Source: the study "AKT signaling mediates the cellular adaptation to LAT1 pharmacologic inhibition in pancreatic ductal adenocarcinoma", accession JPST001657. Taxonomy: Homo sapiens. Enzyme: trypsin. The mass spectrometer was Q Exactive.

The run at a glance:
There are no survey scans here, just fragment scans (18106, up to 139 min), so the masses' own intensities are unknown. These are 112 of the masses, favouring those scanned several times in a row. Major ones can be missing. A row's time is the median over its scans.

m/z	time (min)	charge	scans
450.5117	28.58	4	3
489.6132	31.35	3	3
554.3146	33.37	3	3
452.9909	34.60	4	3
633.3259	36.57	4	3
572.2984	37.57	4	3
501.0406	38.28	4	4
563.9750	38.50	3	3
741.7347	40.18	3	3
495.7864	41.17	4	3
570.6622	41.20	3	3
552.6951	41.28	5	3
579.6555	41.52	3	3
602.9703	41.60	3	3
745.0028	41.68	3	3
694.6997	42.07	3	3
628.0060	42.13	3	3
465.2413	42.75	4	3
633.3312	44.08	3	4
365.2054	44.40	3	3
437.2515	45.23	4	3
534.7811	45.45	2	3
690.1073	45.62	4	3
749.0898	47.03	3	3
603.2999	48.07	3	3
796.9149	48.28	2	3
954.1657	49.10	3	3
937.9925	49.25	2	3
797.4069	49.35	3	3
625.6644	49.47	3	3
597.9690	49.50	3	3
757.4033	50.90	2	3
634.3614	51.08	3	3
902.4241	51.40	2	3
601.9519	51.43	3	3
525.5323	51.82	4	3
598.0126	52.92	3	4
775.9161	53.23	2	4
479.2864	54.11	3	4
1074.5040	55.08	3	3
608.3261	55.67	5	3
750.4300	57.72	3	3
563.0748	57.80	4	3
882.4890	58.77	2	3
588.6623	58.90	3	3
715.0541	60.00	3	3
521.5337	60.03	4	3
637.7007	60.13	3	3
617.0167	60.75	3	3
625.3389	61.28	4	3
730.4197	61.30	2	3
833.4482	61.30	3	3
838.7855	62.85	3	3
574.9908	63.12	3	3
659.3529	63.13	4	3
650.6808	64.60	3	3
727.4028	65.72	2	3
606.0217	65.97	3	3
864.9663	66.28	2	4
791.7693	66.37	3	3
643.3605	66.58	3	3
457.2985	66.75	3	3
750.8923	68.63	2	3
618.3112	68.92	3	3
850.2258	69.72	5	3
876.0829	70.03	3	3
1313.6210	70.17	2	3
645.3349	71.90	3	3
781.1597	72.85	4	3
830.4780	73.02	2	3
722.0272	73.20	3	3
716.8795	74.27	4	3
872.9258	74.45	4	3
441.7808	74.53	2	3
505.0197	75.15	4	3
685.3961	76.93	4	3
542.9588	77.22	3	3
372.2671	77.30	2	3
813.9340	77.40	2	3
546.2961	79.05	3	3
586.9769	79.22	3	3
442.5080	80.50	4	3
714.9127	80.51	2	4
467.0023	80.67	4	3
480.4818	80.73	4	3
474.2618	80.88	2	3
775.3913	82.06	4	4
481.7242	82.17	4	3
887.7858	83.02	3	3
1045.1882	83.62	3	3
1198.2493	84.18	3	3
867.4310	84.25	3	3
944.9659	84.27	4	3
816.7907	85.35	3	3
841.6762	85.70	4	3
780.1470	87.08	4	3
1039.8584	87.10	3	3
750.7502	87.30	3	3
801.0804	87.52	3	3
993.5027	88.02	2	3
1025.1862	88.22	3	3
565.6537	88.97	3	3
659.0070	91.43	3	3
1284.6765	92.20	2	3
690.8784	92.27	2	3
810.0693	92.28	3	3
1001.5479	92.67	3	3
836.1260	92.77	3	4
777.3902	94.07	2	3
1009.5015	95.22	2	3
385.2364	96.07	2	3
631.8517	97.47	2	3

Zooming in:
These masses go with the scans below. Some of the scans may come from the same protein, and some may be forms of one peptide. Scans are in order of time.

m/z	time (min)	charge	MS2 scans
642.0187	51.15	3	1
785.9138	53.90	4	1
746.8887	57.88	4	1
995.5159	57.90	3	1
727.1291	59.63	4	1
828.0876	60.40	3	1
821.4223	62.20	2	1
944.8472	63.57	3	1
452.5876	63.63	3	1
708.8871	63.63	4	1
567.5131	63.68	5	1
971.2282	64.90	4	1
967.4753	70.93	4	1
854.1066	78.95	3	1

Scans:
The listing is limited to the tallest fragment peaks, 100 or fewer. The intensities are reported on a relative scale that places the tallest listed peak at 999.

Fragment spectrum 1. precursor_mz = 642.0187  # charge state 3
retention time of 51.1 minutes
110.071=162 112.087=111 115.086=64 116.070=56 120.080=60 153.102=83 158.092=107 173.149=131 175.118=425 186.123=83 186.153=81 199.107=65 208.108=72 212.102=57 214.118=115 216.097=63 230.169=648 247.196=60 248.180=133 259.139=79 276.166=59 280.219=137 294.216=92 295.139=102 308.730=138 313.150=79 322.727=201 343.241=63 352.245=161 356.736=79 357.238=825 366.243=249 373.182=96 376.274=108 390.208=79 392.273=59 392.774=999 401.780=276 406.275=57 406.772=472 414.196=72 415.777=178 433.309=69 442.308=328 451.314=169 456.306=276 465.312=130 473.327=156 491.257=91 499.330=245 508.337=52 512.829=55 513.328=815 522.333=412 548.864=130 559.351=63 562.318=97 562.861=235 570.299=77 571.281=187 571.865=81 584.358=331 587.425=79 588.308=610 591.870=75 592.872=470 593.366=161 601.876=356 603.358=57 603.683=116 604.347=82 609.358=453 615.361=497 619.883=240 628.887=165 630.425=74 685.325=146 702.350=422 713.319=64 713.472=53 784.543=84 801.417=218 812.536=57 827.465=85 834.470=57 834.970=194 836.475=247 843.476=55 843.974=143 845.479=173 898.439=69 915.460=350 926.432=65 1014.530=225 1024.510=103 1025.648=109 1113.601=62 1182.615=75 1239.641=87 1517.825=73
Peptide: [TMT6plex]-K[TMT6plex]GS[Phospho]VVNVNPTNTR - 0.99
Source protein: Misshapen-like kinase 1 (MINK1, Q8N4C8) (or a close relative)
Peaks accounted for:
* 112.087 = immonium R-17
* 158.092 = y1-17
* 175.118 = y1
* 186.123 = internal VN-28
* 199.107 = internal PT
* 212.102 = internal NP
* 214.118 = internal VN
* 216.097 = internal TN
* 230.169 = cleaved tag
* 259.139 = y2-17
* 276.166 = y2
* 294.216 = b1^2
* 295.139 = internal NPT-18
* 313.150 = internal NPT
* 322.727 = b2^2
* 357.238 = b3-98^2
* 373.182 = y3-17
* 390.208 = y3
* 406.772 = b4-98^2
* 414.196 = internal PTNT
* 456.306 = b5-98^2
* 491.257 = y4
* 513.328 = b6-98^2
* 562.318 = b6^2
* 562.861 = b7-98^2
* 570.299 = y5-18
* 571.281 = y5-17
* 587.425 = b1
* 588.308 = y5
* 609.358 = precursor-98^3
* 619.883 = b8-98^2
* 685.325 = y6-17
* 702.350 = y6
* 713.472 = b3-98
* 801.417 = y7
* 812.536 = b4-98
* 898.439 = y8-17
* 915.460 = y8
* 1014.530 = y9
* 1025.648 = b6-98
* 1113.601 = y10
* 1182.615 = y11-98
* 1239.641 = y12-98

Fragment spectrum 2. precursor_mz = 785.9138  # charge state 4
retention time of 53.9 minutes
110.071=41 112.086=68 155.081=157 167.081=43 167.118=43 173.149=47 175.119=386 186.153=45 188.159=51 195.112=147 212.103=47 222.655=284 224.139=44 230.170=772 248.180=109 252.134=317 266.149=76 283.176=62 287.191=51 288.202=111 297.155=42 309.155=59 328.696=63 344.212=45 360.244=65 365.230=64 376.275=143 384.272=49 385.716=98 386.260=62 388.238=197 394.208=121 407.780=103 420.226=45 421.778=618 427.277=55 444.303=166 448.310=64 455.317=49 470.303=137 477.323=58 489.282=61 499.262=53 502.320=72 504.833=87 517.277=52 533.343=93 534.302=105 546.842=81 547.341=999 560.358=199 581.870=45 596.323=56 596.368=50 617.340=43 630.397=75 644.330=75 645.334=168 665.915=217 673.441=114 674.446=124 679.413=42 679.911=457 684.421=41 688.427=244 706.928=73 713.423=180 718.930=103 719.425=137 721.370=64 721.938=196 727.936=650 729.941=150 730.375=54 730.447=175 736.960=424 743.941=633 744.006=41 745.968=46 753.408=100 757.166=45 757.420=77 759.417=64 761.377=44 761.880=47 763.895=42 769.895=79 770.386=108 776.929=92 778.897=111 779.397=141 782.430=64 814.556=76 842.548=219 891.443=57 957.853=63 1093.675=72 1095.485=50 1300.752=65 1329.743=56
Peptide: [TMT6plex]-GTPK[TMT6plex]PPGPPAQPPGPPNASS[Phospho]NPDLRR - 0.80; alternatively [TMT6plex]-GTPK[TMT6plex]PPGPPAQPPGPPNAS[Phospho]SNPDLRR - 0.20
Source protein: Misshapen-like kinase 1 (MINK1, Q8N4C8)
Peaks accounted for (best match):
* 112.086 = immonium R-17
* 175.119 = y1
* 222.655 = y3^2
* 230.170 = cleaved tag
* 252.134 = internal PPG
* 266.149 = internal PPA
* 287.191 = b1
* 297.155 = internal PAQ
* 309.155 = internal PPN
* 328.696 = y5^2
* 360.244 = a2
* 385.716 = y6^2
* 388.238 = b2
* 394.208 = internal PPAQ
* 420.226 = y7-98^2
* 421.778 = b4^2
* 427.277 = y3-17
* 444.303 = y3
* 470.303 = b5^2
* 499.262 = y9-98^2
* 517.277 = internal PPGPPA
* 547.341 = b7^2
* 679.911 = b10^2
* 730.375 = y14-98^2
* 743.941 = b11^2
* 778.897 = y15-98^2
* 779.397 = y15-98^2 iso1
* 814.556 = a4
* 842.548 = b4
* 1093.675 = b7
* 1095.485 = y9

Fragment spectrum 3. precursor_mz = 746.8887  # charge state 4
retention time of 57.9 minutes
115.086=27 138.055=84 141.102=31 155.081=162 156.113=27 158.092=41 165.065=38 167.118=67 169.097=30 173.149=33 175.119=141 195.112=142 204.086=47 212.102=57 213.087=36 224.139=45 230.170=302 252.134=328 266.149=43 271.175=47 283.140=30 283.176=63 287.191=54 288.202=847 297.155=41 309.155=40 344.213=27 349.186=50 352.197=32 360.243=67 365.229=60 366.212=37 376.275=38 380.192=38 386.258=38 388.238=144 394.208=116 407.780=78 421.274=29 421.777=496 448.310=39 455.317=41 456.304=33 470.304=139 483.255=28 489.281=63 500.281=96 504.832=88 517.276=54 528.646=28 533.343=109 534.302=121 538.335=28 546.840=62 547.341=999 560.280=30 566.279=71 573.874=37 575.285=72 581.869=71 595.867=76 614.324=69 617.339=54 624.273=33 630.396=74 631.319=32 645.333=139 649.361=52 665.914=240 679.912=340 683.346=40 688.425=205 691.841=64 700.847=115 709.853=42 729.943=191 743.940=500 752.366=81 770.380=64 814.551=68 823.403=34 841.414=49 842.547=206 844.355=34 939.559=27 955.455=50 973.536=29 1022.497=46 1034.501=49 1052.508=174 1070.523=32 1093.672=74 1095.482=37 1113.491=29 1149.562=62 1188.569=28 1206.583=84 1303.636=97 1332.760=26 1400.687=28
Peptide: [TMT6plex]-GTPK[TMT6plex]PPGPPAQPPGPPNASS[Phospho]NPDLR - 0.85; alternatively [TMT6plex]-GTPK[TMT6plex]PPGPPAQPPGPPNAS[Phospho]SNPDLR - 0.10
Source protein: Misshapen-like kinase 1 (MINK1, Q8N4C8)
Peaks accounted for (best match):
* 141.102 = internal PA-28
* 155.081 = internal PG
* 158.092 = y1-17
* 167.118 = internal PP-28
* 169.097 = internal PA
* 175.119 = y1
* 195.112 = internal PP
* 212.102 = internal PN
* 213.087 = internal PD
* 230.170 = cleaved tag
* 252.134 = internal PPG
* 266.149 = internal PPA
* 271.175 = y2-17
* 283.140 = internal PNA
* 287.191 = b1
* 288.202 = y2
* 297.155 = internal PAQ
* 309.155 = internal PPN
* 349.186 = internal PPGP
* 360.243 = a2
* 380.192 = internal QPPG
* 388.238 = b2
* 394.208 = internal PPAQ
* 421.777 = b4^2
* 455.317 = internal PK[TMT6plex]
* 470.304 = b5^2
* 483.255 = y4-17
* 500.281 = y4
* 517.276 = internal PPGPPA
* 538.335 = b7-18^2
* 547.341 = b7^2
* 560.280 = internal PPGPPN
* 575.285 = y11-98^2
* 595.867 = b8^2
* 614.324 = y5
* 624.273 = y11^2
* 679.912 = b10^2
* 683.346 = y6-98
* 700.847 = y14-98^2
* 743.940 = b11^2
* 770.380 = y7-98
* 814.551 = a4
* 841.414 = y8-98
* 842.547 = b4
* 955.455 = y9-98
* 1052.508 = y10-98
* 1093.672 = b7
* 1149.562 = y11-98
* 1206.583 = y12-98
* 1303.636 = y13-98
* 1400.687 = y14-98

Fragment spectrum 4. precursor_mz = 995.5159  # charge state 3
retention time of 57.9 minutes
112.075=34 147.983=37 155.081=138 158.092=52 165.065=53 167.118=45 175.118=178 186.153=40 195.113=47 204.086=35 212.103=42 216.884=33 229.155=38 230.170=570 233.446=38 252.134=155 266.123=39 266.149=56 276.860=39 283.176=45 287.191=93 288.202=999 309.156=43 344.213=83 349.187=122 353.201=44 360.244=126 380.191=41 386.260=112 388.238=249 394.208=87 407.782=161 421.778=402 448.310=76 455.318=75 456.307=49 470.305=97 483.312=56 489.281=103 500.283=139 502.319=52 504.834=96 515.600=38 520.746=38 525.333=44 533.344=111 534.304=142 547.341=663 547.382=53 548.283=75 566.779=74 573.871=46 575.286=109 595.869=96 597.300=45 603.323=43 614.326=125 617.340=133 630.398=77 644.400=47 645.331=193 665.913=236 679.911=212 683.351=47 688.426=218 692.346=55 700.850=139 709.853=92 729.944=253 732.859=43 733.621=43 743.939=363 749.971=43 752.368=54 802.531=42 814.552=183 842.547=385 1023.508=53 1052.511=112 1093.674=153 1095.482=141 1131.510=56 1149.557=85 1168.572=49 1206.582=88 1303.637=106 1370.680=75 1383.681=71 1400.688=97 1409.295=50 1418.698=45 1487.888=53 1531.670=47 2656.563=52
The same neutral mass as scan 3, at another charge and at about the same time. The peaks in common include scan 3's b7^2, b8^2, b10^2, b11^2, y1, y2, y4 and y5.
Peptide: [TMT6plex]-GTPK[TMT6plex]PPGPPAQPPGPPNASS[Phospho]NPDLR - 0.90; alternatively [TMT6plex]-GTPK[TMT6plex]PPGPPAQPPGPPNAS[Phospho]SNPDLR - 0.10
Source protein: Misshapen-like kinase 1 (MINK1, Q8N4C8)
Peaks accounted for (best match):
* 155.081 = internal PG
* 158.092 = y1-17
* 167.118 = internal PP-28
* 175.118 = y1
* 195.113 = internal PP
* 212.103 = internal PN
* 230.170 = cleaved tag
* 252.134 = internal PPG
* 266.149 = internal PPA
* 287.191 = b1
* 288.202 = y2
* 309.156 = internal PPN
* 349.187 = internal PPGP
* 360.244 = a2
* 380.191 = internal QPPG
* 388.238 = b2
* 394.208 = internal PPAQ
* 421.778 = b4^2
* 455.318 = internal PK[TMT6plex]
* 470.305 = b5^2
* 500.283 = y4
* 547.341 = b7^2
* 548.283 = internal PGPPAQ
* 575.286 = y11-98^2
* 595.869 = b8^2
* 597.300 = y5-17
* 614.326 = y5
* 644.400 = b9^2
* 679.911 = b10^2
* 683.351 = y6-98
* 700.850 = y14-98^2
* 743.939 = b11^2
* 814.552 = a4
* 842.547 = b4
* 1052.511 = y10-98
* 1093.674 = b7
* 1149.557 = y11-98
* 1206.582 = y12-98
* 1303.637 = y13-98
* 1400.688 = y14-98

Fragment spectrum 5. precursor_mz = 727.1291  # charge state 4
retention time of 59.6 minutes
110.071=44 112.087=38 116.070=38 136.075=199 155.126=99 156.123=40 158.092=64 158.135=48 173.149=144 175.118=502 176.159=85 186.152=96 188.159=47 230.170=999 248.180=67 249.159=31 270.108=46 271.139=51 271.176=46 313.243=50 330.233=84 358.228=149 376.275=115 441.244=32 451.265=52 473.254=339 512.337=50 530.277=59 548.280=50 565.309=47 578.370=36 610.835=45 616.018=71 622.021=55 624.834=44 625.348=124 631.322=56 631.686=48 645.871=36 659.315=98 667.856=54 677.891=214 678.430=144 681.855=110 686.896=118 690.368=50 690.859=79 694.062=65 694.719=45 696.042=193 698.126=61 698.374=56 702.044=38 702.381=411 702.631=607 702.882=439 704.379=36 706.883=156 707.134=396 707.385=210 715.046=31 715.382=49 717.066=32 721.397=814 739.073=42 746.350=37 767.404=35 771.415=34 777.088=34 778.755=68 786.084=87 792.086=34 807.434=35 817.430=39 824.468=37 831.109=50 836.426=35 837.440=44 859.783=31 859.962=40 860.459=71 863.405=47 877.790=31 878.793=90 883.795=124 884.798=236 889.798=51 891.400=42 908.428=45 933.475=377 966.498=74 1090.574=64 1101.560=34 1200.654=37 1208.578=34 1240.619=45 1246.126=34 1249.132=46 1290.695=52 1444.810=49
Peptide: [TMT6plex]-QDGES[Phospho]YK[TMT6plex]NPGK[TMT6plex]PDGVNYIR with an M+1 precursor - 0.95; alternatively [TMT6plex]-QDGESY[Phospho]K[TMT6plex]NPGK[TMT6plex]PDGVNYIR with an M+1 precursor - 0.05
Source protein: Junctional adhesion molecule C (JAM3, Q9BX67)
Peaks accounted for (best match):
* 112.087 = immonium R-17
* 136.075 = immonium Y
* 158.092 = y1-17
* 175.118 = y1
* 230.170 = cleaved tag
* 270.108 = internal PDG
* 271.139 = internal GVN
* 271.176 = y2-17
* 330.233 = a1
* 358.228 = b1
* 451.265 = y3
* 473.254 = b2
* 512.337 = internal PGK[TMT6plex]
* 530.277 = b3
* 548.280 = y4-17
* 565.309 = y4
* 624.834 = b7-98^2
* 631.322 = a4
* 645.871 = y9^2
* 659.315 = b4
* 681.855 = b8-98^2
* 702.381 = precursor-98^4
* 702.631 = precursor-98^4 iso1
* 702.882 = precursor-98^4 iso2
* 721.397 = y6
* 771.415 = y12-17^2
* 836.426 = y7
* 891.400 = b6-98
* 933.475 = y8
* 1444.810 = y11

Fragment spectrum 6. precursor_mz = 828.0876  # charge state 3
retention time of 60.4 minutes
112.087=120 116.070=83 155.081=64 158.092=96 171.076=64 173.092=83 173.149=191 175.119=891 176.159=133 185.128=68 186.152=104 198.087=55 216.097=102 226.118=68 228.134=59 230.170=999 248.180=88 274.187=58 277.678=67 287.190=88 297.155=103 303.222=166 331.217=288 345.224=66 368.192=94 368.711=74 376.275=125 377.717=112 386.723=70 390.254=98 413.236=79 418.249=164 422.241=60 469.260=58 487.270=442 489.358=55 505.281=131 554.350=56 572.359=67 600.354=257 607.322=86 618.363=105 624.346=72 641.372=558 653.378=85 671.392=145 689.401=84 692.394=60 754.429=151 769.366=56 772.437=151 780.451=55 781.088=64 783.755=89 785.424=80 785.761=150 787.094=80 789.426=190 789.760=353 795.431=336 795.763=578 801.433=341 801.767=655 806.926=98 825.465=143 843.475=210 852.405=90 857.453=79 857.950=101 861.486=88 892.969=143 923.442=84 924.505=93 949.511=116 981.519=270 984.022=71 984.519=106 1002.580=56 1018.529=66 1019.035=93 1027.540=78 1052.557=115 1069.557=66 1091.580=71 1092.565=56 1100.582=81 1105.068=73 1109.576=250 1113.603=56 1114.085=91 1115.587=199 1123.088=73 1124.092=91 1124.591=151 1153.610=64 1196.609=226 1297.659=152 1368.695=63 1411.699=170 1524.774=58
Peptide: [TMT6plex]-TSS[Phospho]IATALNTSGAGGSRPAQAVR - 0.85
Source protein: Misshapen-like kinase 1 (MINK1, Q8N4C8)
Peaks accounted for:
* 112.087 = immonium R-17
* 155.081 = internal AT-18
* 158.092 = y1-17
* 173.092 = internal AT
* 175.119 = y1
* 185.128 = internal IA
* 198.087 = internal NT-18
* 216.097 = internal NT
* 228.134 = internal LN
* 230.170 = cleaved tag
* 274.187 = y2
* 297.155 = internal PAQ
* 303.222 = a1
* 331.217 = b1
* 345.224 = y3
* 368.192 = internal PAQA
* 390.254 = a2
* 418.249 = b2
* 487.270 = b3-98
* 600.354 = b4-98
* 607.322 = y13^2
* 624.346 = y6-17
* 641.372 = y6
* 671.392 = b5-98
* 769.366 = b5
* 772.437 = b6-98
* 780.451 = y7-17
* 795.431 = precursor-98^3
* 795.763 = precursor-98^3 iso1
* 806.926 = y17^2
* 843.475 = b7-98
* 852.405 = b6-18
* 857.453 = y18^2
* 857.950 = y18^2 iso1
* 892.969 = y19^2
* 923.442 = b7-18
* 924.505 = y9-17
* 949.511 = y20^2
* 981.519 = y10-17
* 984.022 = y21-98^2
* 984.519 = y21-98^2 iso1
* 1027.540 = y22-98^2
* 1052.557 = y11-17
* 1109.576 = y12-17
* 1196.609 = y13-17
* 1297.659 = y14-17
* 1411.699 = y15-17
* 1524.774 = y16-17

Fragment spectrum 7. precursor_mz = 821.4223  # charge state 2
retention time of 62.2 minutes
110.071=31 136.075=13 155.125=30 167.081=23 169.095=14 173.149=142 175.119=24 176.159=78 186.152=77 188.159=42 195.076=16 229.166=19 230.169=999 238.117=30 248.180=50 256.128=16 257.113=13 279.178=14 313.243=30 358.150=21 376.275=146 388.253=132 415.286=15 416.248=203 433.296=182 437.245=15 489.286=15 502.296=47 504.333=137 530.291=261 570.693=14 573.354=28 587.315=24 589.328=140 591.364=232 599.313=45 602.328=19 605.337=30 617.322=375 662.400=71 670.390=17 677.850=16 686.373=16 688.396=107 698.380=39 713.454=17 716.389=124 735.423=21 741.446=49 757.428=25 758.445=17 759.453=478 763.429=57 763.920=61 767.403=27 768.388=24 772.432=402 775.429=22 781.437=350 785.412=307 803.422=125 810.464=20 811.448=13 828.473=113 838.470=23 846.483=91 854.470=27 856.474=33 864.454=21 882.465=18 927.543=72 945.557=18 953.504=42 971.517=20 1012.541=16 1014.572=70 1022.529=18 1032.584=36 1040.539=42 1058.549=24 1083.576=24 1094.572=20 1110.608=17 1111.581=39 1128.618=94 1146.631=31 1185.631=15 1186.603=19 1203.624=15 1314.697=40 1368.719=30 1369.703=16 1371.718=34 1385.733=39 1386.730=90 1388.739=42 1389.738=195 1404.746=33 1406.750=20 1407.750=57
Peptide: [TMT6plex]-WNSVS[Phospho]PASAGK[TMT6plex] - 0.99
Source protein: Protein LYRIC (MTDH, Q86UE4)
Peaks accounted for:
* 169.095 = internal PA
* 230.169 = cleaved tag
* 238.117 = internal PAS-18
* 256.128 = internal PAS
* 376.275 = y1
* 388.253 = a1
* 415.286 = y2-18
* 416.248 = b1
* 433.296 = y2
* 502.296 = a2
* 504.333 = y3
* 530.291 = b2
* 573.354 = y4-18
* 589.328 = a3
* 591.364 = y4
* 599.313 = b3-18
* 617.322 = b3
* 662.400 = y5
* 688.396 = a4
* 698.380 = b4-18
* 716.389 = b4
* 741.446 = y6-18
* 759.453 = y6
* 772.432 = precursor-98^2
* 785.412 = b5-98
* 828.473 = y7-98
* 882.465 = b6-98
* 927.543 = y8-98
* 953.504 = b7-98
* 1014.572 = y9-98
* 1040.539 = b8-98
* 1128.618 = y10-98

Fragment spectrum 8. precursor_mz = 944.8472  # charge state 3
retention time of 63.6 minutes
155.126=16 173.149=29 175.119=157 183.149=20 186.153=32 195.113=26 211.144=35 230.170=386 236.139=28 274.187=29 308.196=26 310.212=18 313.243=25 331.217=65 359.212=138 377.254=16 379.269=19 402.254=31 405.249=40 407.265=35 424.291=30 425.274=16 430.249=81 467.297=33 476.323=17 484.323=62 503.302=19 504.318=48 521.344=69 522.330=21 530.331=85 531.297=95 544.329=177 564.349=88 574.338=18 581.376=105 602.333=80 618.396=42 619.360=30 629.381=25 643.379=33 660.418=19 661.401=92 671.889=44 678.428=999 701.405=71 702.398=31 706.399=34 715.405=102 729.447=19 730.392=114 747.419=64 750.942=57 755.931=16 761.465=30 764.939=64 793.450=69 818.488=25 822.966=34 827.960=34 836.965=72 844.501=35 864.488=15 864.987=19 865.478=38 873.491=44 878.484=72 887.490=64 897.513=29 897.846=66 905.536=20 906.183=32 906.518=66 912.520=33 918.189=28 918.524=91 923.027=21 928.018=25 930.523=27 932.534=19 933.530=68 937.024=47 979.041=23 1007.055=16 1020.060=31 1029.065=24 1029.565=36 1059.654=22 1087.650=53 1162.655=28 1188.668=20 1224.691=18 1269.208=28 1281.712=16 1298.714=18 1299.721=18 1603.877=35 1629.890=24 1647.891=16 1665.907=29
Peptide: [TMT6plex]-EATAQK[TMT6plex]PTGSVGSTVTT[Phospho]PPPLVR - 0.70; alternatively [TMT6plex]-EATAQK[TMT6plex]PTGSVGST[Phospho]VTTPPPLVR - 0.10; alternatively [TMT6plex]-EATAQK[TMT6plex]PTGSVGS[Phospho]TVTTPPPLVR - 0.10; alternatively [TMT6plex]-EATAQK[TMT6plex]PTGSVGSTVT[Phospho]TPPPLVR - 0.05
Source protein: Transcriptional repressor p66-alpha (GATAD2A, Q86YP4)
Peaks accounted for (best match):
* 175.119 = y1
* 183.149 = internal PL-28
* 195.113 = internal PP
* 211.144 = internal PL
* 230.170 = cleaved tag
* 274.187 = y2
* 308.196 = internal PPL
* 310.212 = internal PLV
* 331.217 = a1
* 359.212 = b1
* 402.254 = a2
* 405.249 = internal PPPL
* 407.265 = internal PPLV
* 430.249 = b2
* 467.297 = y4-17
* 484.323 = y4
* 503.302 = a3
* 504.318 = internal PPPLV
* 531.297 = b3
* 544.329 = b6^2
* 564.349 = y5-17
* 574.338 = a4
* 581.376 = y5
* 602.333 = b4
* 643.379 = b8^2
* 661.401 = y6-17
* 671.889 = b9^2
* 678.428 = y6
* 702.398 = a5
* 706.399 = b10-18^2
* 715.405 = b10^2
* 730.392 = b5
* 755.931 = b11-18^2
* 761.465 = y7-98
* 764.939 = b11^2
* 793.450 = b12^2
* 827.960 = b13-18^2
* 836.965 = b13^2
* 878.484 = b14-18^2
* 887.490 = b14^2
* 928.018 = b15-18^2
* 937.024 = b15^2
* 979.041 = b16-17^2
* 1029.065 = b17-98^2
* 1029.565 = b17-98^2 iso1
* 1059.654 = a6
* 1087.650 = b6
* 1188.668 = y22-98^2
* 1647.891 = y17-98

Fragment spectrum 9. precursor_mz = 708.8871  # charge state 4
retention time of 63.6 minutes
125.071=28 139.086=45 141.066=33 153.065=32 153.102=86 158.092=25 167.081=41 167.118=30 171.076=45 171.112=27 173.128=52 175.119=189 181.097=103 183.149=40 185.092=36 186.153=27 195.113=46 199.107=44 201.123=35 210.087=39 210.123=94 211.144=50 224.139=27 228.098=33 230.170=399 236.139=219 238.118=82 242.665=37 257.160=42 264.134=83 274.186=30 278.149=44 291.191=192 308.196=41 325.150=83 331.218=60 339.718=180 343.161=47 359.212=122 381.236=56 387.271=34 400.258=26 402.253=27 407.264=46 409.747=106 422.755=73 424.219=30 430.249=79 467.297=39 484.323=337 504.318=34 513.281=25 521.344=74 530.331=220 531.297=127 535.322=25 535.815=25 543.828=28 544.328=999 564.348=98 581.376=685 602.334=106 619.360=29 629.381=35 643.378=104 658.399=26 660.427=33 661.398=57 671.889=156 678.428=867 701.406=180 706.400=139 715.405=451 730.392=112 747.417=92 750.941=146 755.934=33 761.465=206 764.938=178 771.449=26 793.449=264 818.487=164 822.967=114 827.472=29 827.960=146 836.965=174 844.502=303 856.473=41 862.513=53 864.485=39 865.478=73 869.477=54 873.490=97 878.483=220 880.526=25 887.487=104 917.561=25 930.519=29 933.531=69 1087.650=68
Peptide: [TMT6plex]-EATAQK[TMT6plex]PTGSVGSTVTT[Phospho]PPPLVR - 0.98
Source protein: Transcriptional repressor p66-alpha (GATAD2A, Q86YP4)
Peaks accounted for:
* 158.092 = y1-17
* 167.118 = internal PP-28
* 171.112 = internal PT-28
* 173.128 = internal TV-28
* 175.119 = y1
* 181.097 = internal PT-18
* 183.149 = internal PL-28
* 195.113 = internal PP
* 199.107 = internal PT
* 201.123 = internal TV
* 211.144 = internal PL
* 230.170 = cleaved tag
* 242.665 = y4^2
* 257.160 = y2-17
* 274.186 = y2
* 291.191 = y5^2
* 308.196 = internal PPL
* 331.218 = a1
* 339.718 = y6^2
* 343.161 = internal PTGS
* 359.212 = b1
* 381.236 = y7-98^2
* 387.271 = y3
* 402.253 = a2
* 407.264 = internal PPLV
* 430.249 = b2
* 467.297 = y4-17
* 484.323 = y4
* 504.318 = internal PPPLV
* 513.281 = b3-18
* 531.297 = b3
* 535.322 = b6-18^2
* 535.815 = b6-17^2
* 544.328 = b6^2
* 564.348 = y5-17
* 581.376 = y5
* 602.334 = b4
* 643.378 = b8^2
* 661.398 = y6-17
* 671.889 = b9^2
* 678.428 = y6
* 706.400 = b10-18^2
* 715.405 = b10^2
* 730.392 = b5
* 755.934 = b11-18^2
* 761.465 = y7-98
* 764.938 = b11^2
* 793.449 = b12^2
* 827.960 = b13-18^2
* 836.965 = b13^2
* 862.513 = y8-98
* 878.483 = b14-18^2
* 887.487 = b14^2
* 1087.650 = b6

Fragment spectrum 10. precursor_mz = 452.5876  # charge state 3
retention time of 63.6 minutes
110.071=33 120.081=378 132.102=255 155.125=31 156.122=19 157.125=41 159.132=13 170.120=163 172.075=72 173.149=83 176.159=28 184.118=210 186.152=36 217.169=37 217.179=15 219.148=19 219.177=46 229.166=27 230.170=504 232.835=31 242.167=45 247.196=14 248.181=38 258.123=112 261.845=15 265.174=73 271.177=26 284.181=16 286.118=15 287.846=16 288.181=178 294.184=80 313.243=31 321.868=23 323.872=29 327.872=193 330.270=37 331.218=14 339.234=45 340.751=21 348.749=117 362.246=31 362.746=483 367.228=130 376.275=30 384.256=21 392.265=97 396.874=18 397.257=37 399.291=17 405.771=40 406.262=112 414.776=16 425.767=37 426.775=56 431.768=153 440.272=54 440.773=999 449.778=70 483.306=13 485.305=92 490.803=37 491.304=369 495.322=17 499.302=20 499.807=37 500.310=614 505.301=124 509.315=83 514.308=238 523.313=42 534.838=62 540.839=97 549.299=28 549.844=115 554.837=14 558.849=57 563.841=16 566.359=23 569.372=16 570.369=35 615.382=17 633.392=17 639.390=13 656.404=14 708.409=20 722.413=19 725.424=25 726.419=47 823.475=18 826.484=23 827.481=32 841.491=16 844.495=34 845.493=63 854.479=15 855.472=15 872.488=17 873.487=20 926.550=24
Peptide: [TMT6plex]-HK[TMT6plex]SS[Phospho]FVI - 0.80; alternatively [TMT6plex]-HK[TMT6plex]S[Phospho]SFVI - 0.15
Source protein: Junctional adhesion molecule C (JAM3, Q9BX67)
Peaks accounted for (best match):
* 110.071 = immonium H
* 120.081 = immonium F
* 132.102 = y1
* 184.118 = b1^2
* 230.170 = cleaved tag
* 339.234 = a1
* 362.746 = b2^2
* 367.228 = b1
* 397.257 = b3-18^2
* 406.262 = b3^2
* 440.773 = b4-98^2
* 514.308 = b5-98^2
* 563.841 = b6-98^2

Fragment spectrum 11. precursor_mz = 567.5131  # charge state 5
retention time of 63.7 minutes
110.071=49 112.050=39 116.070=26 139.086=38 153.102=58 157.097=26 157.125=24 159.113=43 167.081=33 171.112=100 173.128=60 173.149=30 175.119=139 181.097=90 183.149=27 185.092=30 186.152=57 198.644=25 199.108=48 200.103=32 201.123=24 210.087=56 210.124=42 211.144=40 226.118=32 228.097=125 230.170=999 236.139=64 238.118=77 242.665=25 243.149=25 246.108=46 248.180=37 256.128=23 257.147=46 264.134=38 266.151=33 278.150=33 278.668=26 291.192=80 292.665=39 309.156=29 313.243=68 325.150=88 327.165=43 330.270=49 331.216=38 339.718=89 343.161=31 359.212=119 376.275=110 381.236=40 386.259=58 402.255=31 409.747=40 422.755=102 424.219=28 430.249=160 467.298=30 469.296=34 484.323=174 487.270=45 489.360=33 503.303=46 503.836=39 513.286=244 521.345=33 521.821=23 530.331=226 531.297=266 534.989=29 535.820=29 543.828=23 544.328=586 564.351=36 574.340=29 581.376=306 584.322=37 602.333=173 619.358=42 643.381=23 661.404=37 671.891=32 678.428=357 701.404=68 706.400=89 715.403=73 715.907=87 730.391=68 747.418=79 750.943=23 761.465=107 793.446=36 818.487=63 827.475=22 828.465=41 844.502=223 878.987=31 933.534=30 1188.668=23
Peptide: [TMT6plex]-EATAQK[TMT6plex]PTGSVGSTVTT[Phospho]PPPLVR with an M+1 precursor - 0.95
Source protein: Transcriptional repressor p66-alpha (GATAD2A, Q86YP4)
Peaks accounted for:
* 157.097 = internal VG
* 171.112 = internal PT-28
* 173.128 = internal TV-28
* 175.119 = y1
* 181.097 = internal PT-18
* 183.149 = internal PL-28
* 199.108 = internal PT
* 200.103 = internal AQ
* 201.123 = internal TV
* 211.144 = internal PL
* 228.097 = internal TGS-18
* 230.170 = cleaved tag
* 238.118 = internal PTG-18
* 242.665 = y4^2
* 246.108 = internal TGS
* 256.128 = internal PTG
* 291.192 = y5^2
* 331.216 = a1
* 339.718 = y6^2
* 343.161 = internal PTGS
* 359.212 = b1
* 381.236 = y7-98^2
* 402.255 = a2
* 430.249 = b2
* 467.298 = y4-17
* 484.323 = y4
* 503.303 = a3
* 513.286 = b3-18
* 531.297 = b3
* 535.820 = b6-17^2
* 544.328 = b6^2
* 564.351 = y5-17
* 574.340 = a4
* 581.376 = y5
* 584.322 = b4-18
* 602.333 = b4
* 643.381 = b8^2
* 661.404 = y6-17
* 671.891 = b9^2
* 678.428 = y6
* 706.400 = b10-18^2
* 715.403 = b10^2
* 715.907 = b10^2 iso1
* 730.391 = b5
* 761.465 = y7-98
* 793.446 = b12^2
* 1188.668 = y22-98^2

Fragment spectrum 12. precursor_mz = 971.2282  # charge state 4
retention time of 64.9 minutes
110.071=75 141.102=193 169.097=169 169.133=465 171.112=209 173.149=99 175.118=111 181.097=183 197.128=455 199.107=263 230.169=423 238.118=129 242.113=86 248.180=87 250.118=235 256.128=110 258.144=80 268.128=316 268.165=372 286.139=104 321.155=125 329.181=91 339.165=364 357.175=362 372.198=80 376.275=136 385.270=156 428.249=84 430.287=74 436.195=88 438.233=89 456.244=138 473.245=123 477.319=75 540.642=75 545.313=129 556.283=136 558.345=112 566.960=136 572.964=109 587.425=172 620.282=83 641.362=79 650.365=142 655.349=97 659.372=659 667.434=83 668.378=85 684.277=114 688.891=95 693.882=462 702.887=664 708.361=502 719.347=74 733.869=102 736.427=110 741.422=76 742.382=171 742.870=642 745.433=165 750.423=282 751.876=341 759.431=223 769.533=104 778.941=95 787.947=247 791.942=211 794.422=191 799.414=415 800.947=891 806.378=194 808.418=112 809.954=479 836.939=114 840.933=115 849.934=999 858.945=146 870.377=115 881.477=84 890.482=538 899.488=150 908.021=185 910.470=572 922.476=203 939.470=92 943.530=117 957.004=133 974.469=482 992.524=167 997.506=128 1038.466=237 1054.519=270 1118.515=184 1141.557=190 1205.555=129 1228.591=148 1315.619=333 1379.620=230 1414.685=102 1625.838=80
Peptide: [TMT6plex]-K[TMT6plex]LS[Phospho]TTGSSDSITPVAPTSAVSSSGSPASVM[Oxidation]TNM[Oxidation]R - 0.75
Source protein: TSC22 domain family protein 1 (TSC22D1, Q15714), if the peptide is right
Peaks accounted for:
* 175.118 = y1
* 230.169 = cleaved tag
* 238.118 = internal SPA-18
* 242.113 = internal GSP
* 256.128 = internal SPA
* 258.144 = internal SAV
* 268.128 = internal PTS-18
* 268.165 = internal PVA
* 286.139 = internal PTS
* 357.175 = internal APTS
* 372.198 = y3-64
* 385.270 = b3-98^2
* 436.195 = y3
* 456.244 = internal PTSAV
* 473.245 = y4-64
* 558.345 = b7-98^2
* 587.425 = b1
* 620.282 = y5-64
* 659.372 = b9-98^2
* 684.277 = y5
* 702.887 = b10-98^2
* 708.361 = b9^2
* 719.347 = y6-64
* 742.870 = b10-18^2
* 751.876 = b10^2
* 759.431 = b11-98^2
* 769.533 = b3-98
* 799.414 = b11-18^2
* 806.378 = y7-64
* 808.418 = b11^2
* 809.954 = b12-98^2
* 849.934 = b12-18^2
* 858.945 = b12^2
* 870.377 = y7
* 908.021 = b14-98^2
* 943.530 = b15-98^2
* 957.004 = b14^2
* 974.469 = y9-64
* 992.524 = b15^2
* 1038.466 = y9
* 1118.515 = y11-64
* 1205.555 = y12-64
* 1379.620 = y14-64

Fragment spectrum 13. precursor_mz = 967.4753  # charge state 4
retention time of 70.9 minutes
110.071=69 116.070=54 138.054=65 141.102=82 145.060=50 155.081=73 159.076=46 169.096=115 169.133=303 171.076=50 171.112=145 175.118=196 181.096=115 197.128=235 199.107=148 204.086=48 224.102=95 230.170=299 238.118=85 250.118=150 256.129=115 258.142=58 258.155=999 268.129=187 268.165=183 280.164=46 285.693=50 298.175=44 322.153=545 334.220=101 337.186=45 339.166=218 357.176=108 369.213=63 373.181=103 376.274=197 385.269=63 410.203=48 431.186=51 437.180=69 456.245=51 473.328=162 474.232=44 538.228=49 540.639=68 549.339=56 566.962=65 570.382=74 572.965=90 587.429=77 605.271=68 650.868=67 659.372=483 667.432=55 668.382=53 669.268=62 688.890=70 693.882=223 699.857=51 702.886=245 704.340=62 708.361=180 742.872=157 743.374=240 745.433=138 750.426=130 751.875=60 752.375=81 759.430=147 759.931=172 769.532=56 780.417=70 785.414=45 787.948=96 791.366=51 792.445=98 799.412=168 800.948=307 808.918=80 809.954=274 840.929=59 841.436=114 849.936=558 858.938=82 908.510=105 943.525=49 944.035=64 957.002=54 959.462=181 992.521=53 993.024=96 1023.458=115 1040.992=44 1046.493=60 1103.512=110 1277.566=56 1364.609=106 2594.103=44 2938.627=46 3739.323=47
Peptide: [TMT6plex]-K[TMT6plex]LSTTGSSDS[Phospho]ITPVAPTSAVSSSGSPASVMTN[Deamidated]M[Oxidation]R - 0.90
Source protein: TSC22 domain family protein 1 (TSC22D1, Q15714)
Peaks accounted for:
* 175.118 = y1
* 230.170 = cleaved tag
* 238.118 = internal SPA-18
* 256.129 = internal SPA
* 258.142 = internal SAV
* 258.155 = y2-64
* 268.165 = internal PVA
* 280.164 = internal TPV-18
* 298.175 = internal TPV
* 322.153 = y2
* 357.176 = internal APTS
* 369.213 = internal TPVA
* 373.181 = y3-64
* 385.269 = b3-18^2
* 437.180 = y3
* 456.245 = internal PTSAV
* 474.232 = y4-64
* 538.228 = y4
* 587.429 = b1
* 605.271 = y5-64
* 659.372 = b9-18^2
* 668.382 = b9^2
* 669.268 = y5
* 702.886 = b10-98^2
* 704.340 = y6-64
* 742.872 = b10-18^2
* 743.374 = b10-18^2 iso1
* 751.875 = b10^2
* 752.375 = b10^2 iso1
* 759.430 = b11-98^2
* 759.931 = b11-98^2 iso1
* 769.532 = b3-18
* 791.366 = y7-64
* 799.412 = b11-18^2
* 809.954 = b12-98^2
* 849.936 = b12-18^2
* 858.938 = b12^2
* 943.525 = b15-98^2
* 957.002 = b14^2
* 959.462 = y9-64
* 992.521 = b15^2
* 993.024 = b15^2 iso1
* 1023.458 = y9
* 1046.493 = y10-64
* 1103.512 = y11-64
* 1364.609 = y14-64

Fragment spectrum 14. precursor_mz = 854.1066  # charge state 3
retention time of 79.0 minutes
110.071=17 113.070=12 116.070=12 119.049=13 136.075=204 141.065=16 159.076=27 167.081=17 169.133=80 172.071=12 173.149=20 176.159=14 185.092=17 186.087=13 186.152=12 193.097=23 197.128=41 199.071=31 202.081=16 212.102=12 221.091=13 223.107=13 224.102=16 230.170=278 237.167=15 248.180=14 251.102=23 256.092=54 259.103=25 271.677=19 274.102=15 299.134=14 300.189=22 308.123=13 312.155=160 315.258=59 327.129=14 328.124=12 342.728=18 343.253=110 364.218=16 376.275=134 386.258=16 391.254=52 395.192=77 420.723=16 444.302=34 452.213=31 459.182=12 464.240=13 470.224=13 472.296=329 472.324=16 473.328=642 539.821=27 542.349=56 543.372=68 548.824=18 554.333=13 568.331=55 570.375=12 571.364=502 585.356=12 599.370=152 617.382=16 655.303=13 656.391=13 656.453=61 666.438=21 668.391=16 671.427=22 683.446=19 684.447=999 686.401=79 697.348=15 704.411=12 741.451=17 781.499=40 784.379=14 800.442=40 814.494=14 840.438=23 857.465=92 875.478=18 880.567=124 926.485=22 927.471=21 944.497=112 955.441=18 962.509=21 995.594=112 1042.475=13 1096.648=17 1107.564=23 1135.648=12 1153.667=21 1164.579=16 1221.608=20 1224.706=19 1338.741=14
Peptide: none found

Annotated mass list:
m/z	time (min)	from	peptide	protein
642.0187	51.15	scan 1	[TMT6plex]-K[TMT6plex]GS[Phospho]VVNVNPTNTR	MINK1 (or a close relative)
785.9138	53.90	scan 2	[TMT6plex]-GTPK[TMT6plex]PPGPPAQPPGPPNASS[Phospho]NPDLRR (site uncertain)	MINK1
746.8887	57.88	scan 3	[TMT6plex]-GTPK[TMT6plex]PPGPPAQPPGPPNASS[Phospho]NPDLR (site uncertain)	MINK1
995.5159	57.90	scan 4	[TMT6plex]-GTPK[TMT6plex]PPGPPAQPPGPPNASS[Phospho]NPDLR (site uncertain)	MINK1
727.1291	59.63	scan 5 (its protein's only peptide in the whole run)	[TMT6plex]-QDGES[Phospho]YK[TMT6plex]NPGK[TMT6plex]PDGVNYIR with an M+1 precursor (site uncertain)	JAM3 (rests on one peptide)
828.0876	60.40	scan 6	[TMT6plex]-TSS[Phospho]IATALNTSGAGGSRPAQAVR	MINK1
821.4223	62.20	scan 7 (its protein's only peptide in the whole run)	[TMT6plex]-WNSVS[Phospho]PASAGK[TMT6plex]	MTDH (rests on one peptide)
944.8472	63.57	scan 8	[TMT6plex]-EATAQK[TMT6plex]PTGSVGSTVTT[Phospho]PPPLVR (site uncertain)	GATAD2A
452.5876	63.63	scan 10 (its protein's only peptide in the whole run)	[TMT6plex]-HK[TMT6plex]SS[Phospho]FVI (site uncertain)	JAM3 (rests on one peptide)
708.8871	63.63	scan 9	[TMT6plex]-EATAQK[TMT6plex]PTGSVGSTVTT[Phospho]PPPLVR	GATAD2A
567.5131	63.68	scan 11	[TMT6plex]-EATAQK[TMT6plex]PTGSVGSTVTT[Phospho]PPPLVR with an M+1 precursor	GATAD2A
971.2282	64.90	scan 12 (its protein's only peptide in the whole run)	[TMT6plex]-K[TMT6plex]LS[Phospho]TTGSSDSITPVAPTSAVSSSGSPASVM[Oxidation]TNM[Oxidation]R (uncertain)	TSC22D1, if the peptide is right (rests on one peptide)
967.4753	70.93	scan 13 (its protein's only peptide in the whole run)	[TMT6plex]-K[TMT6plex]LSTTGSSDS[Phospho]ITPVAPTSAVSSSGSPASVMTN[Deamidated]M[Oxidation]R	TSC22D1 (rests on one peptide)
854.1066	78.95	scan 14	unknown	-

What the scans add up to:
- Scans 1, 2, 3, 4 and 6: 4 peptides of Misshapen-like kinase 1 (MINK1, Q8N4C8). These scans cover residues 672-694, 714-739 and 991-1003 of its 1332 residues. 1 of the peptides could also come from a close relative.
- Scans 5 and 10: 2 peptides of Junctional adhesion molecule C (JAM3, Q9BX67). These scans cover residues 277-295 and 304-310 of its 310 residues.